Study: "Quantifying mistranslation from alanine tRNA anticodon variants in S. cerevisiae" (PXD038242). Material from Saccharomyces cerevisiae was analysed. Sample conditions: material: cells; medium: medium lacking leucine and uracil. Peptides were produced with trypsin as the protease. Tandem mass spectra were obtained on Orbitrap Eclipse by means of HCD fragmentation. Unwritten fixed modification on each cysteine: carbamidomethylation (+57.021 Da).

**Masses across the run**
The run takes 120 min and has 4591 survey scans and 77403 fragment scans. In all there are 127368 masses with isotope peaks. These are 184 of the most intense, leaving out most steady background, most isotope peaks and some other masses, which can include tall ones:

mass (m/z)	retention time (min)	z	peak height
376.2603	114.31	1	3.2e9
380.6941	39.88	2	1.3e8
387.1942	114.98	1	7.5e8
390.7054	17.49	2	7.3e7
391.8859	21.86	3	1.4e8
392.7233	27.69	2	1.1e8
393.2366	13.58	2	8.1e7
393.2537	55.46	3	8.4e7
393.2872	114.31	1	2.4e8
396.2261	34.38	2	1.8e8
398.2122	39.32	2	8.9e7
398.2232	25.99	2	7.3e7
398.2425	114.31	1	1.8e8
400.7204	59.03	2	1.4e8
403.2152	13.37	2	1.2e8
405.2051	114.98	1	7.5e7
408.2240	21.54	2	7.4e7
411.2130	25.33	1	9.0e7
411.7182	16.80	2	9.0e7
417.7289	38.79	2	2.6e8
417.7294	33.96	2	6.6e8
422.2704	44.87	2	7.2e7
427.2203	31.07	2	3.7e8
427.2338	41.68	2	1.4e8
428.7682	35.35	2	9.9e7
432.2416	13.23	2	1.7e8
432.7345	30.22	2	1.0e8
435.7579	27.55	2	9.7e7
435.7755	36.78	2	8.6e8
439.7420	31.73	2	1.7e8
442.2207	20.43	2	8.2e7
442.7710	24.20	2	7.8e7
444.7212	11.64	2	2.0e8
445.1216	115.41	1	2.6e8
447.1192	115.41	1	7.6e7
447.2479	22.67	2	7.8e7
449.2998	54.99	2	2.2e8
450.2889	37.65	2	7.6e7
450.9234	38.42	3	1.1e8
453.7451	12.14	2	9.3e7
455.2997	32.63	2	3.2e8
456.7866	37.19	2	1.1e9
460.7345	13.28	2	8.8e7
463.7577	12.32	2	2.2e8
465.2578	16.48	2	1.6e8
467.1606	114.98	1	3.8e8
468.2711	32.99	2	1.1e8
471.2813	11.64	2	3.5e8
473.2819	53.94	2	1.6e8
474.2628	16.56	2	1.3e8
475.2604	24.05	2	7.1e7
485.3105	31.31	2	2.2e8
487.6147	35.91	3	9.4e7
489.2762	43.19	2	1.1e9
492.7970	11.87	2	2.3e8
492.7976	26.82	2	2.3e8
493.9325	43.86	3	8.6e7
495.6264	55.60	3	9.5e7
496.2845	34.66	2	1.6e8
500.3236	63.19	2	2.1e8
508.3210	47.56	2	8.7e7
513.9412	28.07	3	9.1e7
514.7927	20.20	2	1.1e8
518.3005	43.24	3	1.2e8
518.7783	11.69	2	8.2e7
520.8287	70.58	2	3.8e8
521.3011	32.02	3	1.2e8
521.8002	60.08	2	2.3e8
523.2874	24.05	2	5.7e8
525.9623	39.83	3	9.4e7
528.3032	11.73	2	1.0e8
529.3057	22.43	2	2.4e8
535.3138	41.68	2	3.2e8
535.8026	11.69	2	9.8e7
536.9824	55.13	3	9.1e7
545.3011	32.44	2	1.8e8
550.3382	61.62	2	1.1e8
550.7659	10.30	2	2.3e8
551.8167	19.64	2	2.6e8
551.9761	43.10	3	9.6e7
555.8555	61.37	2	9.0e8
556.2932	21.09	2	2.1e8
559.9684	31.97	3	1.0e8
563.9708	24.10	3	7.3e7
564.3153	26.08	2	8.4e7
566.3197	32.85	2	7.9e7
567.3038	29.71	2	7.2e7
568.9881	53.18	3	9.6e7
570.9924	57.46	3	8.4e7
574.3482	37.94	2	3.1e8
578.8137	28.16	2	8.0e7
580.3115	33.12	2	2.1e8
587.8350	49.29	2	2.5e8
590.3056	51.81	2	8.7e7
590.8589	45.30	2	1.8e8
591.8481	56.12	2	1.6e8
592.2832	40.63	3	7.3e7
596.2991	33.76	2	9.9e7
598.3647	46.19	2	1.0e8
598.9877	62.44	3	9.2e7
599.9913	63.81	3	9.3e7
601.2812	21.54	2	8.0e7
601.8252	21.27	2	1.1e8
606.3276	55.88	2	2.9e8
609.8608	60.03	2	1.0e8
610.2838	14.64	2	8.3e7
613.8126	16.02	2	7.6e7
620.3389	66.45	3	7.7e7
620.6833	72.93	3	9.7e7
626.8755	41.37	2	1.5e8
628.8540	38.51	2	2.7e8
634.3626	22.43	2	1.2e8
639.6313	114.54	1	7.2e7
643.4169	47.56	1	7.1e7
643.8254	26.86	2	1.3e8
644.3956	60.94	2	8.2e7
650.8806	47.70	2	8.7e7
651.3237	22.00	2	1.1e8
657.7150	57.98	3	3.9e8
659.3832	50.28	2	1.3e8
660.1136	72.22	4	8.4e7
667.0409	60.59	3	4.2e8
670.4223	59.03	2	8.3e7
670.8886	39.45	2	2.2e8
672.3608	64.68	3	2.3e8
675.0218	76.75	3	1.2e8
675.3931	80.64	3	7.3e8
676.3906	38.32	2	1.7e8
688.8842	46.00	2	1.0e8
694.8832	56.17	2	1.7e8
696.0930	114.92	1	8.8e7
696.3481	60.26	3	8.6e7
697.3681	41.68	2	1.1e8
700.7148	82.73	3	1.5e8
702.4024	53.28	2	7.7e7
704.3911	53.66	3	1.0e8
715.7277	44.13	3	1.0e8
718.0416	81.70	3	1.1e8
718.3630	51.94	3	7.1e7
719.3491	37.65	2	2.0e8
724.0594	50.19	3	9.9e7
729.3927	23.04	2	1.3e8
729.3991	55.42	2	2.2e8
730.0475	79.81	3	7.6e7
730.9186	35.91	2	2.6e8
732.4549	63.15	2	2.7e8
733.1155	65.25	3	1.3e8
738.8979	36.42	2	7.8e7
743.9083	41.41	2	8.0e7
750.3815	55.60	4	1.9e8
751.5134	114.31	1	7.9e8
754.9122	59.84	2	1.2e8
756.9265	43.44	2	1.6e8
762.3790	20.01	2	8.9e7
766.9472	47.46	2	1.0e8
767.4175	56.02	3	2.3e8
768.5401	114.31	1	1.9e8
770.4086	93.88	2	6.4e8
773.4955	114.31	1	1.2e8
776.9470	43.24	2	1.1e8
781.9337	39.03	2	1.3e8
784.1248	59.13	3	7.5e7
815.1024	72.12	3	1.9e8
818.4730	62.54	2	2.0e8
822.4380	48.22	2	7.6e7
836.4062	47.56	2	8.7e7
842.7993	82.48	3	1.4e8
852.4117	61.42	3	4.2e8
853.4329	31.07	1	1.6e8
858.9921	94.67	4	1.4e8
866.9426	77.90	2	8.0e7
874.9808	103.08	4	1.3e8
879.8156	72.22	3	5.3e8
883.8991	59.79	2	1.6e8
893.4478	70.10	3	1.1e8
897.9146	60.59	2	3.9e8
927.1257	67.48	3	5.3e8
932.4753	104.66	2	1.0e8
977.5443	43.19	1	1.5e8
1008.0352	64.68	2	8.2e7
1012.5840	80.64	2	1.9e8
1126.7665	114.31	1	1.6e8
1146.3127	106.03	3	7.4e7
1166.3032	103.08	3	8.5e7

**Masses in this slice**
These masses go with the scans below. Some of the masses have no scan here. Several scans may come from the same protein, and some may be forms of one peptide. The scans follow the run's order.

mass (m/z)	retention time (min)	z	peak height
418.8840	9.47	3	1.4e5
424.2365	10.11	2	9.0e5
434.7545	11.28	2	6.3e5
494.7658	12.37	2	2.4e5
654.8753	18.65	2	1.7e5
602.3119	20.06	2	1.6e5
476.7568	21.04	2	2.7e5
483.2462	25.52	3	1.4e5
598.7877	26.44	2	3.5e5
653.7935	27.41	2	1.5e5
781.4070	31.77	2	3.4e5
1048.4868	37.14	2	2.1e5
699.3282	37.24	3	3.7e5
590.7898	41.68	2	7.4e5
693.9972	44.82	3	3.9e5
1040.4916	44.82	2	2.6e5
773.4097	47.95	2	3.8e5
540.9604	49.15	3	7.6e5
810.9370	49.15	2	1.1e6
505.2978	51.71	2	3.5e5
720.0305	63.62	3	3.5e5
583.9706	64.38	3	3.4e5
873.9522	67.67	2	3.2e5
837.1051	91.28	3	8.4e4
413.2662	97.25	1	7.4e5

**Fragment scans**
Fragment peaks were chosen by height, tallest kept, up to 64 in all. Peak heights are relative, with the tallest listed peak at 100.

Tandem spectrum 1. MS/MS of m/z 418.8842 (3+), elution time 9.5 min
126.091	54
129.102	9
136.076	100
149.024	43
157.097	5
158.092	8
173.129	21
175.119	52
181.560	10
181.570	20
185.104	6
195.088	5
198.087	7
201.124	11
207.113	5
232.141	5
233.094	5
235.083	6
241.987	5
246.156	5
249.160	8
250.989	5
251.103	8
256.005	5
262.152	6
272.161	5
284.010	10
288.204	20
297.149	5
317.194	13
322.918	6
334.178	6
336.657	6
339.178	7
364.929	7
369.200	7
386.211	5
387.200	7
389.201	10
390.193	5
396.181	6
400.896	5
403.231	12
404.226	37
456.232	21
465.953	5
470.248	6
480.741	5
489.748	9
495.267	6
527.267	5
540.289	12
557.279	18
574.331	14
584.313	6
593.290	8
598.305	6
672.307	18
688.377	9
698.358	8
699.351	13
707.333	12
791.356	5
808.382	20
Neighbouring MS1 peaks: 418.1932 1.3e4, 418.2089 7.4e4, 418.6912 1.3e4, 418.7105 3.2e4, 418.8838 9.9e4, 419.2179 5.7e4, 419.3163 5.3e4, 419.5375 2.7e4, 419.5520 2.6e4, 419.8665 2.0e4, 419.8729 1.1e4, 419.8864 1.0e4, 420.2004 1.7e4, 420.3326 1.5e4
Fragment assignments: 175.12: y(1), 262.15: y(2), 456.23: y(4), 593.29: y(5), 297.15: y(5)²⁺, 707.33: y(6), 808.38: y(7), 489.75: y(8)²⁺, 158.09: y(1)-NH3, 791.36: y(7)-NH3, 396.18: y(7)-NH3²⁺, 480.74: y(8)-H2O²⁺, 249.16: a(2), 126.09: immonium K(ac)-NH3, 136.08: immonium Y
ID: IYK[Acetyl]TNHGHSR, probable
Source protein: Protein SOF1 (SOF1, P33750)

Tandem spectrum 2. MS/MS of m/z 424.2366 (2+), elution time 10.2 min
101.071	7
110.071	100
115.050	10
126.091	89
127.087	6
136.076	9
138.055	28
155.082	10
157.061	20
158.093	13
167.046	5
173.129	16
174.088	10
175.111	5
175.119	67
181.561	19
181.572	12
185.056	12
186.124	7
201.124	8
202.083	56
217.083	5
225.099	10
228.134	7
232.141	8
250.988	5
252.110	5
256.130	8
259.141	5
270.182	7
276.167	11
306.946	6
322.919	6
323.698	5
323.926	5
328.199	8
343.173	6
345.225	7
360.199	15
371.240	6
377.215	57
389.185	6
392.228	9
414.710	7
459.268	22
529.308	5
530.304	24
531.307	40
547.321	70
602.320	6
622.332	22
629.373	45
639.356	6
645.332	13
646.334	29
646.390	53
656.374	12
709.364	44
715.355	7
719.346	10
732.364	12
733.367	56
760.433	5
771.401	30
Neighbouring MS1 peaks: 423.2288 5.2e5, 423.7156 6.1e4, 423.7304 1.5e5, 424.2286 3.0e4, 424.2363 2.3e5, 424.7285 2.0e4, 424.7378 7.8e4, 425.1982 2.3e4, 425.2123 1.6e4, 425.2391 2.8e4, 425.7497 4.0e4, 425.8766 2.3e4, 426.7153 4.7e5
Fragment assignments: 175.12: y(1), 276.17: y(2), 377.22: y(3), 547.32: y(4), 646.39: y(5), 323.70: y(5)²⁺, 760.43: y(6), 202.08: b(2), 158.09: y(1)-NH3, 259.14: y(2)-NH3, 529.31: y(4)-H2O, 185.06: b(2)-NH3, 174.09: a(2), 126.09: immonium K(ac)-NH3
ID: SNVK[Acetyl]TTR, secure
Source protein: Protein SOF1 (SOF1, P33750)

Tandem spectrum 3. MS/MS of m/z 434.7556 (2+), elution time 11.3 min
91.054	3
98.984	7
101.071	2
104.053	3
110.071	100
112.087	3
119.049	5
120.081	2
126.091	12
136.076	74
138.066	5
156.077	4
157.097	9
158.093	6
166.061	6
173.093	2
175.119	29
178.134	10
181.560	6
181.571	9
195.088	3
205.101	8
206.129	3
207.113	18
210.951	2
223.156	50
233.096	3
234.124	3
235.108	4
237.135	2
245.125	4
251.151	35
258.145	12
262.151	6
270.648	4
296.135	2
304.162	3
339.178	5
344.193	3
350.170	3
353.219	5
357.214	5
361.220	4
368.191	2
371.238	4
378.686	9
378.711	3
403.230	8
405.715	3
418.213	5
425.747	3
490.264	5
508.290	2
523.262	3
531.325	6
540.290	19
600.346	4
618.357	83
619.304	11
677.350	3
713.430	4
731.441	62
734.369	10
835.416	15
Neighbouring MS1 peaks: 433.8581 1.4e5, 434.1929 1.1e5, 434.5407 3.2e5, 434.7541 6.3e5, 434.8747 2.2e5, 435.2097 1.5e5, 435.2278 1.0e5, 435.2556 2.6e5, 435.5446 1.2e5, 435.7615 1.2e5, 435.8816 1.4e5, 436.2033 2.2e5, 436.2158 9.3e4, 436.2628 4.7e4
Fragment assignments: 175.12: y(1), 262.15: y(2), 361.22: y(3), 531.33: y(4), 618.36: y(5), 731.44: y(6), 251.15: b(2), 508.29: b(4), 158.09: y(1)-NH3, 245.13: y(2)-NH3, 344.19: y(3)-NH3, 600.35: y(5)-H2O, 713.43: y(6)-H2O, 223.16: a(2), 425.75: p-H2O²⁺, 258.15: internal SK[Acetyl], 357.21: internal SK[Acetyl]V, 110.07: immonium H, 112.09: immonium R-NH3, 126.09: immonium K(ac)-NH3
ID: HLSK[Acetyl]VSR, secure
Source protein: Large ribosomal subunit protein uL3m (MRPL9, P31334)
Probable co-eluting peptide: YATMTGHHVER, 3+, precursor 434.54. Ions: 235.11: b(2), 304.16: y(2), 403.23: y(3), 540.29: y(4), 677.35: y(5), 734.37: y(6), 835.42: y(7)

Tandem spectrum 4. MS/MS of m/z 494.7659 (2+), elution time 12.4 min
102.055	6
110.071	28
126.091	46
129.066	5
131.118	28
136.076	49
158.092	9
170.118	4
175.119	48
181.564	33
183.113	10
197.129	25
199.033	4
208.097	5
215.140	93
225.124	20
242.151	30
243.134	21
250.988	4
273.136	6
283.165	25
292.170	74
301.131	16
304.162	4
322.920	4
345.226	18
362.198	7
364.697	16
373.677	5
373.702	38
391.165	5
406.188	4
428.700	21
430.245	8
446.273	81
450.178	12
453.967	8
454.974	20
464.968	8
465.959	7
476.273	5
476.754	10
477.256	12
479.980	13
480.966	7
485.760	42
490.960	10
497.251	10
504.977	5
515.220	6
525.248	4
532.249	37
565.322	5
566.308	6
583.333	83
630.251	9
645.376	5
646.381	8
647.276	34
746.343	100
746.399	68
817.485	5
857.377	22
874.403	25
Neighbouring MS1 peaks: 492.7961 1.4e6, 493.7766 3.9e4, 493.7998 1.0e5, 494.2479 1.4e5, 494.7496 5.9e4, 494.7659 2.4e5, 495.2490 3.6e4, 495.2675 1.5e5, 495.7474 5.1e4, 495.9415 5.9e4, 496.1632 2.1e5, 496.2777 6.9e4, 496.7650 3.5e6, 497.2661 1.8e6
Fragment assignments: 175.12: y(1), 345.23: y(2), 446.27: y(3), 583.33: y(4), 292.17: y(4)²⁺, 746.40: y(5), 373.70: y(5)²⁺, 430.25: y(6)²⁺, 243.13: b(2), 158.09: y(1)-NH3, 565.32: y(4)-H2O, 566.31: y(4)-NH3, 283.17: y(4)-H2O²⁺, 364.70: y(5)-H2O²⁺, 225.12: b(2)-H2O, 525.25: b(4)-H2O, 102.06: a(1), 215.14: a(2), 485.76: p-H2O²⁺, 273.14: internal YH-CO, 301.13: internal YH, 110.07: immonium H, 126.09: immonium K(ac)-NH3, 136.08: immonium Y
ID: EIYHTK[Acetyl]R, secure
Source protein: Protein SOF1 (SOF1, P33750)
Probable co-eluting peptide: IQVDNNER, 2+, precursor 494.25. Ions: 242.15: b(2), 304.16: y(2), 532.25: y(4), 647.28: y(5), 746.34: y(6), 874.40: y(7)

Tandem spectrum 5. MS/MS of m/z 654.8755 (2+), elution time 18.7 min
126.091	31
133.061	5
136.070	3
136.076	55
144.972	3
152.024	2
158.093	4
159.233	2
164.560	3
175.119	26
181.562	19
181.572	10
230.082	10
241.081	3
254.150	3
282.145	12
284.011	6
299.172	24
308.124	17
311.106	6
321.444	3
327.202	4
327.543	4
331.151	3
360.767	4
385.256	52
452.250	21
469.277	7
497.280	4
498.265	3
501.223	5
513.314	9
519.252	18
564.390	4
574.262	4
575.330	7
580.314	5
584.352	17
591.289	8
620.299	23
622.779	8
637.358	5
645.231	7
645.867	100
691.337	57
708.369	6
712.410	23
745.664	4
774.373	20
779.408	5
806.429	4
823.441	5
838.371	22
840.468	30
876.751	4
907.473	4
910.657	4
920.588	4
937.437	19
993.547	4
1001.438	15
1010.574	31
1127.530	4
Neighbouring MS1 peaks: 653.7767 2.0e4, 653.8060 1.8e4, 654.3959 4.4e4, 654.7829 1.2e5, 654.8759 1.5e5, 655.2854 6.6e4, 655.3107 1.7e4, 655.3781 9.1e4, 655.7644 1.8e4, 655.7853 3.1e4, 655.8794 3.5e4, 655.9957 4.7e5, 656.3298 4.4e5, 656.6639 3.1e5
Fragment assignments: 175.12: y(1), 385.26: y(3), 513.31: y(4), 584.35: y(5), 712.41: y(6), 840.47: y(7), 1010.57: y(8), 299.17: b(2), 469.28: b(3), 158.09: y(1)-NH3, 823.44: y(7)-NH3, 993.55: y(8)-NH3, 497.28: y(8)-NH3²⁺, 282.15: b(2)-NH3, 452.25: b(3)-NH3, 580.31: b(4)-NH3, 708.37: b(5)-NH3, 779.41: b(6)-NH3, 645.87: p-H2O²⁺, 498.27: internal K[Acetyl]QQA, 126.09: immonium K(ac)-NH3
ID: QK[Acetyl]K[Acetyl]QQAQPLR, probable
Source protein: GDP-mannose transporter 1 (VRG4, P40107)

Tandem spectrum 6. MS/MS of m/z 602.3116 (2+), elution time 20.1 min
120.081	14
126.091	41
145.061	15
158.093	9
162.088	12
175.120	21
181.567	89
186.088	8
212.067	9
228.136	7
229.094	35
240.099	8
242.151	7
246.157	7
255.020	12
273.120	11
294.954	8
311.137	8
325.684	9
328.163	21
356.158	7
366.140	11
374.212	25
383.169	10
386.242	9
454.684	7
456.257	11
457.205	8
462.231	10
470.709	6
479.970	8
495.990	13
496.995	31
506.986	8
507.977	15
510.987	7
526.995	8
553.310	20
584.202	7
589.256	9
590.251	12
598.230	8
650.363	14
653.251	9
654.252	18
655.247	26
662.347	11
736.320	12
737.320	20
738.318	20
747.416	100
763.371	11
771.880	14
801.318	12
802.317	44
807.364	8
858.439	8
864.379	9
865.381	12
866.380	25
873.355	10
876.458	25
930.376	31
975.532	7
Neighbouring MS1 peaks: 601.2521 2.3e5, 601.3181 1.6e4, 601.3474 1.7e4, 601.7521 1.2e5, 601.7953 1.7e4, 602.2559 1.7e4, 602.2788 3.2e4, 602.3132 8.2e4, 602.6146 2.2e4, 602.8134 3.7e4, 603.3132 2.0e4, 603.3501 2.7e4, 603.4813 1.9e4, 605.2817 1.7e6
Fragment assignments: 175.12: y(1), 456.26: y(4), 553.31: y(5), 650.36: y(6), 325.68: y(6)²⁺, 747.42: y(7), 374.21: y(7)²⁺, 876.46: y(8), 975.53: y(9), 229.09: b(2), 328.16: b(3), 457.21: b(4), 158.09: y(1)-NH3, 212.07: b(2)-NH3, 311.14: b(3)-NH3
ID: NNVEPPPPPSR, secure
Source protein: Altered inheritance of mitochondria protein 3 (AIM3, P38266)

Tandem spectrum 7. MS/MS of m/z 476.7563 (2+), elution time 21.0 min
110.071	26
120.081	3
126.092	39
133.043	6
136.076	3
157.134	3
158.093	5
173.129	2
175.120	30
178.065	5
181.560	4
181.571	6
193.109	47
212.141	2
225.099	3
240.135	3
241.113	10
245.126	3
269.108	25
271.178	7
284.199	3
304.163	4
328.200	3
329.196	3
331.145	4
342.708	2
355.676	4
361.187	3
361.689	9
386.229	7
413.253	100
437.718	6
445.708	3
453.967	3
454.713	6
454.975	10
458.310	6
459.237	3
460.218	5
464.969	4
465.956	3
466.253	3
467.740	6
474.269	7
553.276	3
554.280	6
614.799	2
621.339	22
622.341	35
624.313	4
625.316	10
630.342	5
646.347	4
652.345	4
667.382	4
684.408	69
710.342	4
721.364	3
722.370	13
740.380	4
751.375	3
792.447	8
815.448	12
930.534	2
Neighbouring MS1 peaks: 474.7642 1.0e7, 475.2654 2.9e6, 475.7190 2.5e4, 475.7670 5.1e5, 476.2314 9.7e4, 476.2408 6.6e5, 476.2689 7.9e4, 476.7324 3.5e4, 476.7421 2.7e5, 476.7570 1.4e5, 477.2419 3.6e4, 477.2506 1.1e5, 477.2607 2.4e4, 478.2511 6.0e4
Fragment assignments: 175.12: y(1), 458.31: y(3), 684.41: y(5), 342.71: y(5)²⁺, 815.45: y(6), 269.11: b(2), 158.09: y(1)-NH3, 328.20: y(2)-NH3, 667.38: y(5)-NH3, 241.11: a(2), 110.07: immonium H, 126.09: immonium K(ac)-NH3
ID: HMPEIK[Acetyl]R, secure
Source protein: Protein SOF1 (SOF1, P33750)

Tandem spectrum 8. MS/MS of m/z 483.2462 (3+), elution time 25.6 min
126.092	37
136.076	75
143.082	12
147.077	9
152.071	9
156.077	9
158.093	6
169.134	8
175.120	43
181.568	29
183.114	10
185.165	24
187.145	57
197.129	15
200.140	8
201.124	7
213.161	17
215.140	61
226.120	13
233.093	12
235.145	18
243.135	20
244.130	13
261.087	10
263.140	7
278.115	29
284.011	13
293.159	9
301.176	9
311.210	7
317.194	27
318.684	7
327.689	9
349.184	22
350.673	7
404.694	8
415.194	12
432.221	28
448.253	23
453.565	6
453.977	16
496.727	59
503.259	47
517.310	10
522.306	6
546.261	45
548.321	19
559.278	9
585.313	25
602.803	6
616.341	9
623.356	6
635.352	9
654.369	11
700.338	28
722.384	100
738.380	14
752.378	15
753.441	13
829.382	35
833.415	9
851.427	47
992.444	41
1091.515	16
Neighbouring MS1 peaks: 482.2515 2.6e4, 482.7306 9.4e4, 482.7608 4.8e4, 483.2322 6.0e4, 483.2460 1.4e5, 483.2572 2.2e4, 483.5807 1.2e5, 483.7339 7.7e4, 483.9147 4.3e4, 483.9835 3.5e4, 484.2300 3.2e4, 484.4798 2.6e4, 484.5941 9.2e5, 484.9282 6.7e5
Fragment assignments: 175.12: y(1), 349.18: y(3), 448.25: y(4), 585.31: y(5), 293.16: y(5)²⁺, 700.34: y(6), 350.67: y(6)²⁺, 829.38: y(7), 415.19: y(7)²⁺, 992.44: y(8), 496.73: y(8)²⁺, 1091.52: y(9), 546.26: y(9)²⁺, 602.80: y(10)²⁺, 143.08: b(2), 244.13: b(3), 158.09: y(1)-NH3, 226.12: b(3)-H2O, 136.08: immonium Y
ID: AATIVYEDHVSSR, secure
Source protein: E3 ubiquitin-protein ligase linker protein MMS1 (MMS1, Q06211)

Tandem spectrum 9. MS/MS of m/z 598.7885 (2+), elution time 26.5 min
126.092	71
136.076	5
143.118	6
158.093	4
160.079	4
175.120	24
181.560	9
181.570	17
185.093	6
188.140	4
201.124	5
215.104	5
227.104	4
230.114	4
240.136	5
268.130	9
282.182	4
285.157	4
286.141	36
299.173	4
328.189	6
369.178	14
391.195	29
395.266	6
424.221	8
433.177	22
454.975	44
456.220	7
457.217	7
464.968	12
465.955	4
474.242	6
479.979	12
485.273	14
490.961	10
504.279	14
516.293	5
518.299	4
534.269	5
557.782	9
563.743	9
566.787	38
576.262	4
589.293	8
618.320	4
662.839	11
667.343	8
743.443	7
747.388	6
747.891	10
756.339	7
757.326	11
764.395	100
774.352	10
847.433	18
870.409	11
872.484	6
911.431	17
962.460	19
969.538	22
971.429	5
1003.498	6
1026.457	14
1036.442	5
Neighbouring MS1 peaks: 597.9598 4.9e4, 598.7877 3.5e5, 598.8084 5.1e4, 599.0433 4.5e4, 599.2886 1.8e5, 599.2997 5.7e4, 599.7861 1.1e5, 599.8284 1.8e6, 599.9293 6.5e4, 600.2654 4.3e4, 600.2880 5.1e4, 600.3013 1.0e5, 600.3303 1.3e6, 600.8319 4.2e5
Fragment assignments: 175.12: y(1), 391.20: y(3), 504.28: y(4), 667.34: y(5), 764.40: y(6), 911.43: y(7), 456.22: y(7)²⁺, 1026.46: y(8), 286.14: b(2), 433.18: b(3), 158.09: y(1)-NH3, 847.43: y(7)-CH4SO, 424.22: y(7)-CH4SO²⁺, 962.46: y(8)-CH4SO, 268.13: b(2)-H2O, 369.18: b(3)-CH4SO, 143.12: a(1), 566.79: p-CH4SO²⁺, 126.09: immonium K(ac)-NH3, 136.08: immonium Y
ID: K[Acetyl]DM[Oxidation]PYISER, secure
Source protein: Protein SOF1 (SOF1, P33750)

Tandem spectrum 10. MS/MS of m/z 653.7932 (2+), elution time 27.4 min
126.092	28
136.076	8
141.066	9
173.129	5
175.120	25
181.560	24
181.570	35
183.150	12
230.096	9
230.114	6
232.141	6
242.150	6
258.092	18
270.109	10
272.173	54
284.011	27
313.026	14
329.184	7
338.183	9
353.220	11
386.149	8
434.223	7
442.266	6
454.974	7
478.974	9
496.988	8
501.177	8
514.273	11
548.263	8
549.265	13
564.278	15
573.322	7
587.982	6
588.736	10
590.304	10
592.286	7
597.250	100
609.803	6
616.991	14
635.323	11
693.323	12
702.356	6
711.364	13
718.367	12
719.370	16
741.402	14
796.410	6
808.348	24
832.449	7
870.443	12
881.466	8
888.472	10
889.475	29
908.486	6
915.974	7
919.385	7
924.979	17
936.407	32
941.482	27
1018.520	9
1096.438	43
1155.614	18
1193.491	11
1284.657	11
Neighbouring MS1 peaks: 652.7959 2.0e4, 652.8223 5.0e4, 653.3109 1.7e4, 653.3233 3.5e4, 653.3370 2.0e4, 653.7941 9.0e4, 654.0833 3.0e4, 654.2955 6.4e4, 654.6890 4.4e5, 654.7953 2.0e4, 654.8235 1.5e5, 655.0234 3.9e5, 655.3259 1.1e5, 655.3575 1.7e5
Fragment assignments: 175.12: y(1), 272.17: y(2), 564.28: y(4), 693.32: y(5), 808.35: y(6), 936.41: y(7), 1096.44: y(8), 1193.49: y(9), 597.25: y(9)²⁺, 919.39: y(7)-NH3, 588.74: y(9)-NH3²⁺, 183.15: a(2), 386.15: internal PCQ, 501.18: internal PCQD, 136.08: immonium Y
ID: LPCQDEYEPR, secure
Source protein: E3 ubiquitin-protein ligase linker protein MMS1 (MMS1, Q06211)

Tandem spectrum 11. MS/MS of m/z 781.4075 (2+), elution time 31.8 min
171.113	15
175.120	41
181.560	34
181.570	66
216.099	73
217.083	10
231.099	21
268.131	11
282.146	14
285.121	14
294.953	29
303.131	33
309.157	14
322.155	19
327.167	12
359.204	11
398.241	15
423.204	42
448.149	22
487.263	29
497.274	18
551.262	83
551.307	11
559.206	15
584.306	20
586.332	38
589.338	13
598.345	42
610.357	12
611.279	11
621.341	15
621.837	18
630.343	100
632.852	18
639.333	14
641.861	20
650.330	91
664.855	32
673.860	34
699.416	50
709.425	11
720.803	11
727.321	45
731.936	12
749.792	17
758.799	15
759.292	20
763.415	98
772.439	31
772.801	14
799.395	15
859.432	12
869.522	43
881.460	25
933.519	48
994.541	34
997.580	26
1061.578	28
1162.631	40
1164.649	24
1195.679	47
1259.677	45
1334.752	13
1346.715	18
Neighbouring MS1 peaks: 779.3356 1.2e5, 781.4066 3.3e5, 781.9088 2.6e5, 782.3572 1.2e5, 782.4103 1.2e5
Fragment assignments: 175.12: y(1), 322.16: y(2), 423.20: y(3), 551.26: y(4), 650.33: y(5), 763.42: y(6), 933.52: y(7), 1061.58: y(8), 1162.63: y(9), 1259.68: y(10), 630.34: y(10)²⁺, 1346.72: y(11), 673.86: y(11)²⁺, 216.10: b(2), 303.13: b(3), 799.40: b(7), 359.20: y(3)-CH4SO, 487.26: y(4)-CH4SO, 586.33: y(5)-CH4SO, 699.42: y(6)-CH4SO, 869.52: y(7)-CH4SO, 997.58: y(8)-CH4SO, 1195.68: y(10)-CH4SO, 598.35: y(10)-CH4SO²⁺, 621.34: y(10)-H2O²⁺, 621.84: y(10)-NH3²⁺, 641.86: y(11)-CH4SO²⁺, 664.86: y(11)-H2O²⁺, 285.12: b(3)-H2O, 611.28: b(6)-H2O, 497.27: b(9)-H2O²⁺, 309.16: internal PTQ-H2O, 327.17: internal PTQ, 610.36: internal PTQK[Acetyl]I, 709.43: internal PTQK[Acetyl]IV
ID: TNSPTQK[Acetyl]IVQTM[Oxidation]R, secure
Source protein: Protein SOF1 (SOF1, P33750)

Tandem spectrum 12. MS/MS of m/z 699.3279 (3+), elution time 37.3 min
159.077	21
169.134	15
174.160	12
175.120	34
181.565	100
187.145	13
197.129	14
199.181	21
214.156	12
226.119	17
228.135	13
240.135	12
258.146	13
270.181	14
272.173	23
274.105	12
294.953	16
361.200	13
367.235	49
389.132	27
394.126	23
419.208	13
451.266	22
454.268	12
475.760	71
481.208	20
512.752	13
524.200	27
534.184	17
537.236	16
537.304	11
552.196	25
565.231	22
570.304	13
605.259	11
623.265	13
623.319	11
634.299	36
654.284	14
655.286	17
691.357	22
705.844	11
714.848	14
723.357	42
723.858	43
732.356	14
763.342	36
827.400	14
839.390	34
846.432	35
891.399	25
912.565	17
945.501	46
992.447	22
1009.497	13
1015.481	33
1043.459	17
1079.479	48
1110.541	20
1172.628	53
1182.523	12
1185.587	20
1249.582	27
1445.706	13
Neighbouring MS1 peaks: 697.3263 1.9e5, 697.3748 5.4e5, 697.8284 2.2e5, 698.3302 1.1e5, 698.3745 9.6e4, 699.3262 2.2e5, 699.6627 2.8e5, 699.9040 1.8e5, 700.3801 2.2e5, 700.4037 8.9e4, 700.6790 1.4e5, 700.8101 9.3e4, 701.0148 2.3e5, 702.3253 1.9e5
Fragment assignments: 175.12: y(1), 272.17: y(2), 419.21: y(3), 634.30: y(5), 763.34: y(6), 891.40: y(7), 992.45: y(8), 1079.48: y(9), 1249.58: y(10), 1445.71: y(12), 723.36: y(12)²⁺, 159.08: b(2), 274.11: b(3), 389.13: b(4), 552.20: b(5), 839.39: b(15)²⁺, 570.30: y(5)-CH4SO, 827.40: y(7)-CH4SO, 1015.48: y(9)-CH4SO, 1185.59: y(10)-CH4SO, 691.36: y(12)-CH4SO²⁺, 714.85: y(12)-NH3²⁺, 534.18: b(5)-H2O, 524.20: a(5), 367.24: internal PVK[Acetyl], 394.13: internal DDY, 454.27: internal PVK[Acetyl]S, 723.86: y(12)²⁺ 13C
ID: SADDYVPVK[Acetyl]STQESQM[Oxidation]PR, secure
Source protein: Protein SOF1 (SOF1, P33750)

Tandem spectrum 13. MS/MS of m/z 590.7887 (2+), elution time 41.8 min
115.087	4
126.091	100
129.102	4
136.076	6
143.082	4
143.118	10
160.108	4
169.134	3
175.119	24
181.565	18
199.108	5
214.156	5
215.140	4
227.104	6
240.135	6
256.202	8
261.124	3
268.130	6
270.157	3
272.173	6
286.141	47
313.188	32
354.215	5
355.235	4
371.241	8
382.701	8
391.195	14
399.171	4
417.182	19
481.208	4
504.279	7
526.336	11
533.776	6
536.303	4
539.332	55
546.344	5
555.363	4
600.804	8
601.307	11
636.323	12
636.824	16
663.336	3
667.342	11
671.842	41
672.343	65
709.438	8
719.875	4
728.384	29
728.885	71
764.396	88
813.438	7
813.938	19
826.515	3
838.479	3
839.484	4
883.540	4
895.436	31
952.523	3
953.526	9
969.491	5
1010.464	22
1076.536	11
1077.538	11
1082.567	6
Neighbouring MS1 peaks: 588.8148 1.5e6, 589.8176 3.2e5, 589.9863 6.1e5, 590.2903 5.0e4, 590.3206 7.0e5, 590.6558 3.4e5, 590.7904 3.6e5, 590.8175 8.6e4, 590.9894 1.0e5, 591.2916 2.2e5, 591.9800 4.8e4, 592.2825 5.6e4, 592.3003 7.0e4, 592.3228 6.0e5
Against scan 9, the neutral mass is about 16.00 Da lighter. Recurring here: scan 9's b(2), y(1), y(3), y(4), y(5) and y(6). Moved by the same mass: scan 9's b(3) to 417.18, y(7) to 895.44, y(8) to 1010.46.
Fragment assignments: 175.12: y(1), 391.20: y(3), 504.28: y(4), 667.34: y(5), 764.40: y(6), 382.70: y(6)²⁺, 895.44: y(7), 1010.46: y(8), 286.14: b(2), 417.18: b(3), 268.13: b(2)-H2O, 399.17: b(3)-H2O, 143.12: a(1), 126.09: immonium K(ac)-NH3, 136.08: immonium Y
ID: K[Acetyl]DMPYISER, secure
Source protein: Protein SOF1 (SOF1, P33750)

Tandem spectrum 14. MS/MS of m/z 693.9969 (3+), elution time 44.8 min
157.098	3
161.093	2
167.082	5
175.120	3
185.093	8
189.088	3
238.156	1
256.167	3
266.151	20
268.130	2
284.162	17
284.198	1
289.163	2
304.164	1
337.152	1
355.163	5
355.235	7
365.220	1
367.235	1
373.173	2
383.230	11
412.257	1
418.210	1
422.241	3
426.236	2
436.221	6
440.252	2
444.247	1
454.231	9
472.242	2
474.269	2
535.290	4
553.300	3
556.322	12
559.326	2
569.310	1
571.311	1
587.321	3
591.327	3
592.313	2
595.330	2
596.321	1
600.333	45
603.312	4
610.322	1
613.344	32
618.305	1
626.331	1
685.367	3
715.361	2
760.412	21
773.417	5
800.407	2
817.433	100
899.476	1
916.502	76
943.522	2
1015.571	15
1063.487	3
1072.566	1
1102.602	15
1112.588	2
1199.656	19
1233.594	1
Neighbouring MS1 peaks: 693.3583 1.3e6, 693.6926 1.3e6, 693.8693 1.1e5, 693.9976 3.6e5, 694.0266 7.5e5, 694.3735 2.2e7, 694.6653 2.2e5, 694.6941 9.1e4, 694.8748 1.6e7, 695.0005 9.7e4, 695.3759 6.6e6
Relative to scan 12, the neutral mass is about 15.99 Da lighter. Shared peaks include that scan's y(1). Moved by the same mass, divided by the ion's charge: that scan's y(5) to 618.31, y(9) to 1063.49, y(10) to 1233.59, y(12)²⁺ to 715.36.
Fragment assignments: 175.12: y(1), 618.31: y(5), 1063.49: y(9), 1233.59: y(10), 715.36: y(12)²⁺
ID: SADDYVPVK[Acetyl]STQESQMPR, probable
Source protein: Protein SOF1 (SOF1, P33750)

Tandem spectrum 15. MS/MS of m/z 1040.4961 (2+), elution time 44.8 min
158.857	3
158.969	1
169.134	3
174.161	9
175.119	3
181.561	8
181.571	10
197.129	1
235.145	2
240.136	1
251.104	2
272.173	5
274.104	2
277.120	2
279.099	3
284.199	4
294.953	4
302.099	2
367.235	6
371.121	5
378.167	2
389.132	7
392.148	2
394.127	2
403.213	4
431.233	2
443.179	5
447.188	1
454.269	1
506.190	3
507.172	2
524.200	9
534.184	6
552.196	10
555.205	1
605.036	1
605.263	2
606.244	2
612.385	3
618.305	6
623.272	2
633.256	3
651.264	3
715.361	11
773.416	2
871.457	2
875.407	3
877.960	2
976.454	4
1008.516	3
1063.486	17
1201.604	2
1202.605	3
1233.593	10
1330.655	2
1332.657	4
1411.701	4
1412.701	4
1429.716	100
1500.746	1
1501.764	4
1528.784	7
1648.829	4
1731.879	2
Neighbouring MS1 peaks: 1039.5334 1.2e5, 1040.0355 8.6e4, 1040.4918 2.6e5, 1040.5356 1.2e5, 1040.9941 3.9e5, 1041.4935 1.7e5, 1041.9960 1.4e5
Same neutral mass as scan 14, at another charge and at about the same time. The peaks in common include that scan's y(1), y(5), y(9), y(10) and y(12)²⁺.
Fragment assignments: 175.12: y(1), 272.17: y(2), 403.21: y(3), 618.31: y(5), 875.41: y(7), 976.45: y(8), 1063.49: y(9), 1233.59: y(10), 1332.66: y(11), 1429.72: y(12), 715.36: y(12)²⁺, 1528.78: y(13), 274.10: b(3), 389.13: b(4), 552.20: b(5), 651.26: b(6), 1411.70: y(12)-H2O, 1412.70: y(12)-NH3, 371.12: b(4)-H2O, 534.18: b(5)-H2O, 633.26: b(6)-H2O, 524.20: a(5), 623.27: a(6), 169.13: internal VP-CO, 197.13: internal VP, 251.10: internal DY-CO, 279.10: internal DY, 302.10: internal ADD, 367.24: internal PVK[Acetyl], 378.17: internal DYV, 394.13: internal DDY, 454.27: internal PVK[Acetyl]S
ID: SADDYVPVK[Acetyl]STQESQMPR, probable
Source protein: Protein SOF1 (SOF1, P33750)

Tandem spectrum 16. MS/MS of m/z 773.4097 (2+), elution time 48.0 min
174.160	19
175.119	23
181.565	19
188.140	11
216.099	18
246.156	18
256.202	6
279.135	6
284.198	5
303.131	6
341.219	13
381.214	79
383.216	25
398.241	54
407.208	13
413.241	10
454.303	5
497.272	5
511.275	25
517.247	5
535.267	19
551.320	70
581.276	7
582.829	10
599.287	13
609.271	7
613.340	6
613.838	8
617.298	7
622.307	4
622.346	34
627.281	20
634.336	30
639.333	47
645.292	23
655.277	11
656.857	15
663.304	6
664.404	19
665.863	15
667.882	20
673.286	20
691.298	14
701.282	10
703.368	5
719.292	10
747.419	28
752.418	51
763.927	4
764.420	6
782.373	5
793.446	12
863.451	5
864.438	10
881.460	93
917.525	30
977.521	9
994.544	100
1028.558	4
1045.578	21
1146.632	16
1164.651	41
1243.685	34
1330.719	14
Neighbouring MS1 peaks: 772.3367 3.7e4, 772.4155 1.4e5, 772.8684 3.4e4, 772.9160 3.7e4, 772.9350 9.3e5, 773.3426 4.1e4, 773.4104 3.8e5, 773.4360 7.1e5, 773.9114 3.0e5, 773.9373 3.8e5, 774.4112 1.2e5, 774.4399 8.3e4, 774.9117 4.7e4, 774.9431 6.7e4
Relative to scan 11, this peptide measures about 16.00 Da lighter. Shared peaks include scan 11's b(2), b(3) and y(1). Shifted by that mass: scan 11's y(3) to 407.21, y(4) to 535.27, y(5) to 634.34, y(6) to 747.42, y(7) to 917.53.
Fragment assignments: 175.12: y(1), 407.21: y(3), 535.27: y(4), 634.34: y(5), 747.42: y(6), 917.53: y(7), 1045.58: y(8), 1146.63: y(9), 1243.69: y(10), 622.35: y(10)²⁺, 1330.72: y(11), 665.86: y(11)²⁺, 216.10: b(2), 303.13: b(3), 1028.56: y(8)-NH3, 613.34: y(10)-H2O²⁺, 613.84: y(10)-NH3²⁺, 656.86: y(11)-H2O²⁺, 782.37: b(7)-NH3, 497.27: b(9)-H2O²⁺, 341.22: internal IVQ
ID: TNSPTQK[Acetyl]IVQTMR, secure
Source protein: Protein SOF1 (SOF1, P33750)

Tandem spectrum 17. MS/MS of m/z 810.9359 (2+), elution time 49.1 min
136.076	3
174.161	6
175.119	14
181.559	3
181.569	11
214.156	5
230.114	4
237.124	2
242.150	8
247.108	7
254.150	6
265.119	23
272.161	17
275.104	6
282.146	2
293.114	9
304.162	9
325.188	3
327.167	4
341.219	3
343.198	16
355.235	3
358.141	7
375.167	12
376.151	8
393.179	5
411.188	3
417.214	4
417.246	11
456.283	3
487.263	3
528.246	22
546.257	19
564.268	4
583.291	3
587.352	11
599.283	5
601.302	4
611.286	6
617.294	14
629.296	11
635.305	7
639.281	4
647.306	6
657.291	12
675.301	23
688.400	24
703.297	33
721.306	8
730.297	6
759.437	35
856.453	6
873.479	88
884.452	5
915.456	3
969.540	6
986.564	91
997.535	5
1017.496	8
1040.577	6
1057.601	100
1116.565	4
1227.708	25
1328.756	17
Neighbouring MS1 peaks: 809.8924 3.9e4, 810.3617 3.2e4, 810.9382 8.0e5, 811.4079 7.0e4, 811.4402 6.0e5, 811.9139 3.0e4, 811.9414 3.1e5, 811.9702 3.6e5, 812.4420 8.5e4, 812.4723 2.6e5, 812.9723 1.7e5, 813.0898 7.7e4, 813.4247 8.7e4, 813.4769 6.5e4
Fragment assignments: 175.12: y(1), 304.16: y(2), 417.25: y(3), 587.35: y(4), 688.40: y(5), 759.44: y(6), 873.48: y(7), 986.56: y(8), 1057.60: y(9), 1227.71: y(10), 1328.76: y(11), 293.11: b(2), 564.27: b(4), 635.31: b(5), 856.45: y(7)-NH3, 969.54: y(8)-NH3, 1040.58: y(9)-NH3, 275.10: b(2)-H2O, 376.15: b(3)-H2O, 546.26: b(4)-H2O, 617.29: b(5)-H2O, 915.46: b(8)-H2O, 1017.50: b(9)-NH3, 265.12: a(2), 214.16: internal K[Acetyl]A-CO, 242.15: internal K[Acetyl]A, 254.15: internal TK[Acetyl]-H2O, 272.16: internal TK[Acetyl], 325.19: internal TK[Acetyl]A-H2O, 343.20: internal TK[Acetyl]A, 355.24: internal K[Acetyl]AL, 456.28: internal TK[Acetyl]AL, 136.08: immonium Y
ID: EYTK[Acetyl]ALNATK[Acetyl]LER, probable
Source protein: Protein SOF1 (SOF1, P33750)

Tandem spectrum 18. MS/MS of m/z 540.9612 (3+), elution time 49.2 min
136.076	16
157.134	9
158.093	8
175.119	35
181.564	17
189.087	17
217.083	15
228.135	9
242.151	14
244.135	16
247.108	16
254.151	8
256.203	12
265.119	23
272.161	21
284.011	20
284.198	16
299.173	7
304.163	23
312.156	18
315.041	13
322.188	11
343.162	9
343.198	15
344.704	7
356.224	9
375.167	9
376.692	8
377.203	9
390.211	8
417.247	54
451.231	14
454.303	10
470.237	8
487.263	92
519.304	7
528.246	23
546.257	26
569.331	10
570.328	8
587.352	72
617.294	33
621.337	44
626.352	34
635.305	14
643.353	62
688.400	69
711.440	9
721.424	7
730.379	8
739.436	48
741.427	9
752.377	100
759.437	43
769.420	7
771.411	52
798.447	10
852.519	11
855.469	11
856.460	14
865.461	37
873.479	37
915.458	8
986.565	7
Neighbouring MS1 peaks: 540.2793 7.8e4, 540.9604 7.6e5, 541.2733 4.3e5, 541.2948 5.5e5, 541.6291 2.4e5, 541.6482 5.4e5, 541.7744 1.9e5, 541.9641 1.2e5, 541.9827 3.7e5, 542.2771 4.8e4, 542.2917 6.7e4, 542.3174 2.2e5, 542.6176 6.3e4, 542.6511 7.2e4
The same neutral mass as scan 17, at another charge and at about the same time. Recurring here: that scan's y(1), y(2), y(3), y(4), y(5), y(6), y(7) and y(8).
Fragment assignments: 175.12: y(1), 304.16: y(2), 417.25: y(3), 587.35: y(4), 688.40: y(5), 344.70: y(5)²⁺, 759.44: y(6), 873.48: y(7), 986.57: y(8), 635.31: b(5), 158.09: y(1)-NH3, 570.33: y(4)-NH3, 741.43: y(6)-H2O, 855.47: y(7)-H2O, 856.46: y(7)-NH3, 546.26: b(4)-H2O, 617.29: b(5)-H2O, 730.38: b(6)-H2O, 915.46: b(8)-H2O, 265.12: a(2), 299.17: internal ALN, 343.20: internal TK[Acetyl]A, 136.08: immonium Y
ID: EYTK[Acetyl]ALNATK[Acetyl]LER, probable
Source protein: Protein SOF1 (SOF1, P33750)

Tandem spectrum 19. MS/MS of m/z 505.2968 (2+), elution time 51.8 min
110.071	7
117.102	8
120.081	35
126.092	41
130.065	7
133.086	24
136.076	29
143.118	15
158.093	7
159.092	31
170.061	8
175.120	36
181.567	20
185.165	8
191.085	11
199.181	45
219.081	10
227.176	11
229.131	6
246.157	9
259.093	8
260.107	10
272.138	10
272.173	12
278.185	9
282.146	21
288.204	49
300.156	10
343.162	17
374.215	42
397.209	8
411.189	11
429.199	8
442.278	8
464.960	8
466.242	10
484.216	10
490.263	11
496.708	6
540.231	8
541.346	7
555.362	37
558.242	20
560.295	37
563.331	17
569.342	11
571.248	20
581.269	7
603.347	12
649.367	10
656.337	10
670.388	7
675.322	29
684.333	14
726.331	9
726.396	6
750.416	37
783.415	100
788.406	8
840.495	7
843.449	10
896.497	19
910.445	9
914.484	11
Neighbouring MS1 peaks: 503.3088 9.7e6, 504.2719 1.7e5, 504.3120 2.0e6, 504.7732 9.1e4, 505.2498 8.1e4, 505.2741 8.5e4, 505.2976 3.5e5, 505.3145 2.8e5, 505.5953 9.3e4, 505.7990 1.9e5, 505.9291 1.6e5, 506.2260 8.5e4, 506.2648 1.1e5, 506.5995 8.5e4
Fragment assignments: 175.12: y(1), 563.33: y(4), 726.40: y(5), 783.42: y(6), 896.50: y(7), 227.18: b(2), 158.09: y(1)-NH3, 670.39: b(6)-H2O, 199.18: a(2), 120.08: immonium F, 126.09: immonium K(ac)-NH3, 136.08: immonium Y, 143.12: immonium K(ac)
ID: ILGYAK[Acetyl]FR, secure
Source protein: GDP-mannose transporter 1 (VRG4, P40107)
Probable co-eluting peptide: VCFIDSIR, 2+, precursor 505.26. Ions: 260.11: b(2), 288.20: y(2), 490.26: y(4), 603.35: y(5), 750.42: y(6), 910.45: y(7)

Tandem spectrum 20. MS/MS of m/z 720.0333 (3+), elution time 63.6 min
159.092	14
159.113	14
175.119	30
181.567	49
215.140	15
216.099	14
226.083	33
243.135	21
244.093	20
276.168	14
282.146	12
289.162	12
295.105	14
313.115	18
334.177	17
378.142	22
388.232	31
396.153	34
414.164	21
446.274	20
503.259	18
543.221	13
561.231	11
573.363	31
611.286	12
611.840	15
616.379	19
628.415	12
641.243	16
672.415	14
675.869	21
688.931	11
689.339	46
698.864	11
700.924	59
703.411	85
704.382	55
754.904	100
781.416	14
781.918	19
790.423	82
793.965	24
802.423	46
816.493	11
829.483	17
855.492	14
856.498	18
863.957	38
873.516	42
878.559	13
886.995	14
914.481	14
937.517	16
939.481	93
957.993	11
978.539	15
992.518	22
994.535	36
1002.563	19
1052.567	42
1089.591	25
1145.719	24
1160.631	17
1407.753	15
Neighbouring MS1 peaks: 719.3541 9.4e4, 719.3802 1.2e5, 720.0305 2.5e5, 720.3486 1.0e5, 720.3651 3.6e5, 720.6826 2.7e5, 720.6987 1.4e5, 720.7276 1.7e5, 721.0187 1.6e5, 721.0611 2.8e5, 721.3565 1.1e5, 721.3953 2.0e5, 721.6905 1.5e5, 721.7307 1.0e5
Fragment assignments: 175.12: y(1), 289.16: y(2), 388.23: y(3), 503.26: y(4), 689.34: y(5), 802.42: y(6), 939.48: y(7), 1052.57: y(8), 611.84: y(9)²⁺, 675.87: y(11)²⁺, 1407.75: y(12), 704.38: y(12)²⁺, 754.90: y(13)²⁺, 790.42: y(14)²⁺, 863.96: y(15)²⁺, 914.48: y(16)²⁺, 957.99: y(17)²⁺, 244.09: b(2), 781.42: y(14)-H2O²⁺, 226.08: b(2)-H2O, 313.12: b(3)-H2O, 414.16: b(4)-H2O, 561.23: b(5)-H2O, 216.10: a(2), 159.09: immonium W, 781.92: y(14)-H2O²⁺ 13C
ID: ENSTFATGGAK[Acetyl]IHLWDVNR, secure
Source protein: Protein SOF1 (SOF1, P33750)

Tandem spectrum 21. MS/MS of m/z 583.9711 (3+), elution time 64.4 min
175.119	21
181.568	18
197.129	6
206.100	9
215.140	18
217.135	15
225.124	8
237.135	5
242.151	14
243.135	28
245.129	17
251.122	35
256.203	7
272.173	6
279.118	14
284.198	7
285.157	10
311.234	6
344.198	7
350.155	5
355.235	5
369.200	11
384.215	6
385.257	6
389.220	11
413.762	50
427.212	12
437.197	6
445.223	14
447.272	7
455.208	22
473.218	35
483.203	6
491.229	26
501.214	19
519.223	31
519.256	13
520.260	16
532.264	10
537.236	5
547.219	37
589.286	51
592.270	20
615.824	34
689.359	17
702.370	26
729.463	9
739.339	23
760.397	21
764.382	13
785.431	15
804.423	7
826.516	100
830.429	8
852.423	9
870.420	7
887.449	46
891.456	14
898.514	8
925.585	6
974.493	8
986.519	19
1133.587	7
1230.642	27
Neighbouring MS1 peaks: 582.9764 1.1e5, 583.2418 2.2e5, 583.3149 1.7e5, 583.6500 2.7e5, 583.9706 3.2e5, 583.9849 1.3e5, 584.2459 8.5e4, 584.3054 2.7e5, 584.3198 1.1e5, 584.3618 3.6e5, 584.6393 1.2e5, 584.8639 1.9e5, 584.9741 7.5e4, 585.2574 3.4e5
Fragment assignments: 175.12: y(1), 369.20: y(3), 532.26: y(4), 589.29: y(5), 702.37: y(6), 830.43: y(7), 887.45: y(8), 986.52: y(9), 1133.59: y(10), 1230.64: y(11), 615.82: y(11)²⁺, 279.12: b(2), 350.16: b(3), 520.26: b(4), 764.38: b(6), 870.42: y(8)-NH3, 251.12: a(2), 285.16: internal VGQ, 344.20: internal PFV, 389.22: internal FAK[Acetyl]
ID: MFAK[Acetyl]PFVGQLGYGHR, secure
Source protein: Protein SOF1 (SOF1, P33750)

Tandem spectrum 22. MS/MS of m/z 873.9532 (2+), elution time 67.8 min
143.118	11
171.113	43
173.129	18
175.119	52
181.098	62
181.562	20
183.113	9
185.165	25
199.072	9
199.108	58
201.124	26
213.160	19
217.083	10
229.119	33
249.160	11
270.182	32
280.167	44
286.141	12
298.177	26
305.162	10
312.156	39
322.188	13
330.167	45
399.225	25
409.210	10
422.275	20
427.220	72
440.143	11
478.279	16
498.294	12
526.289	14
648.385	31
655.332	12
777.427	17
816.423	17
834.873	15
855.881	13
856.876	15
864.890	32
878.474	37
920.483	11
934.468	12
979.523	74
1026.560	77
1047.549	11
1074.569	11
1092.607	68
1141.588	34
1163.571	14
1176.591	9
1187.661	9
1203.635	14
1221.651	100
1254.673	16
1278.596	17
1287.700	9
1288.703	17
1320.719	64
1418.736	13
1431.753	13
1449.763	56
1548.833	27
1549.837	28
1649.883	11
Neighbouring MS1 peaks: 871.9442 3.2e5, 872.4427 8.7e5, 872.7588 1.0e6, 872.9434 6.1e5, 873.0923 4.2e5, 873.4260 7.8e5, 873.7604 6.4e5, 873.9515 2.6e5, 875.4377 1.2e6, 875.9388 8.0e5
Fragment assignments: 175.12: y(1), 816.42: y(7), 1026.56: y(9), 1141.59: y(10), 1254.67: y(11), 217.08: b(2), 330.17: b(3), 199.07: b(2)-H2O, 312.16: b(3)-H2O, 143.12: immonium K(ac)
ID: DTIYIDPIGGDK[Acetyl]ELR, secure
Source protein: E3 ubiquitin-protein ligase linker protein MMS1 (MMS1, Q06211)

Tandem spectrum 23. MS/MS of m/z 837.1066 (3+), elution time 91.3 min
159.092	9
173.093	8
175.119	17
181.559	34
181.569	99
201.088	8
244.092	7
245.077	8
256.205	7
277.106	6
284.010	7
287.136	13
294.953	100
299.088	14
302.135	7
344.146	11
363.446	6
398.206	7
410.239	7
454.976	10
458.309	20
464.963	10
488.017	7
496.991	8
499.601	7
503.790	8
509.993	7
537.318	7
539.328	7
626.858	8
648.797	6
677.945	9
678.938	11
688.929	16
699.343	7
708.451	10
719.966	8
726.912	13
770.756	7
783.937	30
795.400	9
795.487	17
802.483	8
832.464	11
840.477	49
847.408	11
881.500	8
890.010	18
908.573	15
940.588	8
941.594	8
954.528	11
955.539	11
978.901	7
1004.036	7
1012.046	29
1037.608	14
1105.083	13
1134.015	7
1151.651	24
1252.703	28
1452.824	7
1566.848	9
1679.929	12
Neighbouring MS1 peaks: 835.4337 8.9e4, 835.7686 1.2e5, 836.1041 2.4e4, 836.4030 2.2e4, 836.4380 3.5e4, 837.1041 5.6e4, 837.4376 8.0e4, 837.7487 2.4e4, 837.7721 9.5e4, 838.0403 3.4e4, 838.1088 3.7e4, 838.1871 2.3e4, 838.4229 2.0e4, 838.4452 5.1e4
Fragment assignments: 175.12: y(1), 458.31: y(3), 708.45: y(5), 795.49: y(6), 908.57: y(7), 1037.61: y(8), 1151.65: y(9), 1252.70: y(10), 626.86: y(10)²⁺, 1452.82: y(12), 726.91: y(12)²⁺, 1566.85: y(13), 783.94: y(13)²⁺, 1679.93: y(14), 840.48: y(14)²⁺, 890.01: y(15)²⁺, 954.53: y(16)²⁺, 1012.05: y(17)²⁺, 201.09: b(2), 302.14: b(3), 881.50: y(15)-NH3²⁺, 173.09: a(2), 287.14: internal TGQ, 344.15: internal DEV
ID: EATGQDEVLNSITNELSHIK[Acetyl]LR, secure
Source protein: Altered inheritance of mitochondria protein 3 (AIM3, P38266)

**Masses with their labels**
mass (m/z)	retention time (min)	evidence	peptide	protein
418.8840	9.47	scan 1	IYK[Acetyl]TNHGHSR	SOF1
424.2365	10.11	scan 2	SNVK[Acetyl]TTR	SOF1
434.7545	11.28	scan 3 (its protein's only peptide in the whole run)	HLSK[Acetyl]VSR	MRPL9 (rests on one peptide)
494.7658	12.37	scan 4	EIYHTK[Acetyl]R	SOF1
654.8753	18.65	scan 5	QK[Acetyl]K[Acetyl]QQAQPLR	VRG4
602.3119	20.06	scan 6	NNVEPPPPPSR	AIM3
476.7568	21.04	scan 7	HMPEIK[Acetyl]R	SOF1
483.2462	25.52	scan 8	AATIVYEDHVSSR	MMS1
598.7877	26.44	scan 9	K[Acetyl]DM[Oxidation]PYISER	SOF1
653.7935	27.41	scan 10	LPCQDEYEPR	MMS1
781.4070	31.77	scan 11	TNSPTQK[Acetyl]IVQTM[Oxidation]R	SOF1
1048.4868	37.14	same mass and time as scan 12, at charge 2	SADDYVPVK[Acetyl]STQESQM[Oxidation]PR	SOF1
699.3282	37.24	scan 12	SADDYVPVK[Acetyl]STQESQM[Oxidation]PR	SOF1
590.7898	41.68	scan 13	K[Acetyl]DMPYISER	SOF1
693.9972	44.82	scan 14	SADDYVPVK[Acetyl]STQESQMPR	SOF1
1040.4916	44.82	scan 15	SADDYVPVK[Acetyl]STQESQMPR	SOF1
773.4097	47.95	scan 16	TNSPTQK[Acetyl]IVQTMR	SOF1
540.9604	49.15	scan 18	EYTK[Acetyl]ALNATK[Acetyl]LER	SOF1
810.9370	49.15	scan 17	EYTK[Acetyl]ALNATK[Acetyl]LER	SOF1
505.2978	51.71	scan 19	ILGYAK[Acetyl]FR	VRG4
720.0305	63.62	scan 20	ENSTFATGGAK[Acetyl]IHLWDVNR	SOF1
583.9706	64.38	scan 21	MFAK[Acetyl]PFVGQLGYGHR	SOF1
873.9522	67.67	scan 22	DTIYIDPIGGDK[Acetyl]ELR	MMS1
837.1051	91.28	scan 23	EATGQDEVLNSITNELSHIK[Acetyl]LR	AIM3
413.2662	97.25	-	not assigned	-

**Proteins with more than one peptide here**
- Scans 1, 2, 4, 7, 9, 11, 12, 13, 14, 15, 16, 17, 18, 20 and 21: 10 peptides of Protein SOF1 (SOF1, P33750). These scans cover residues 9-26, 40-67, 190-208, 251-263, 331-347, 383-389, 406-412 and 449-457 of its 489 residues.
- Scans 5 and 19: 2 peptides of GDP-mannose transporter 1 (VRG4, P40107). These scans cover residues 71-78 and 327-336 of its 337 residues.
- Scans 6 and 23: 2 peptides of Altered inheritance of mitochondria protein 3 (AIM3, P38266). These scans cover residues 552-562 and 803-824 of its 947 residues.
- Scans 8, 10 and 22: 3 peptides of E3 ubiquitin-protein ligase linker protein MMS1 (MMS1, Q06211). These scans cover residues 687-701, 1292-1304 and 1364-1373 of its 1407 residues.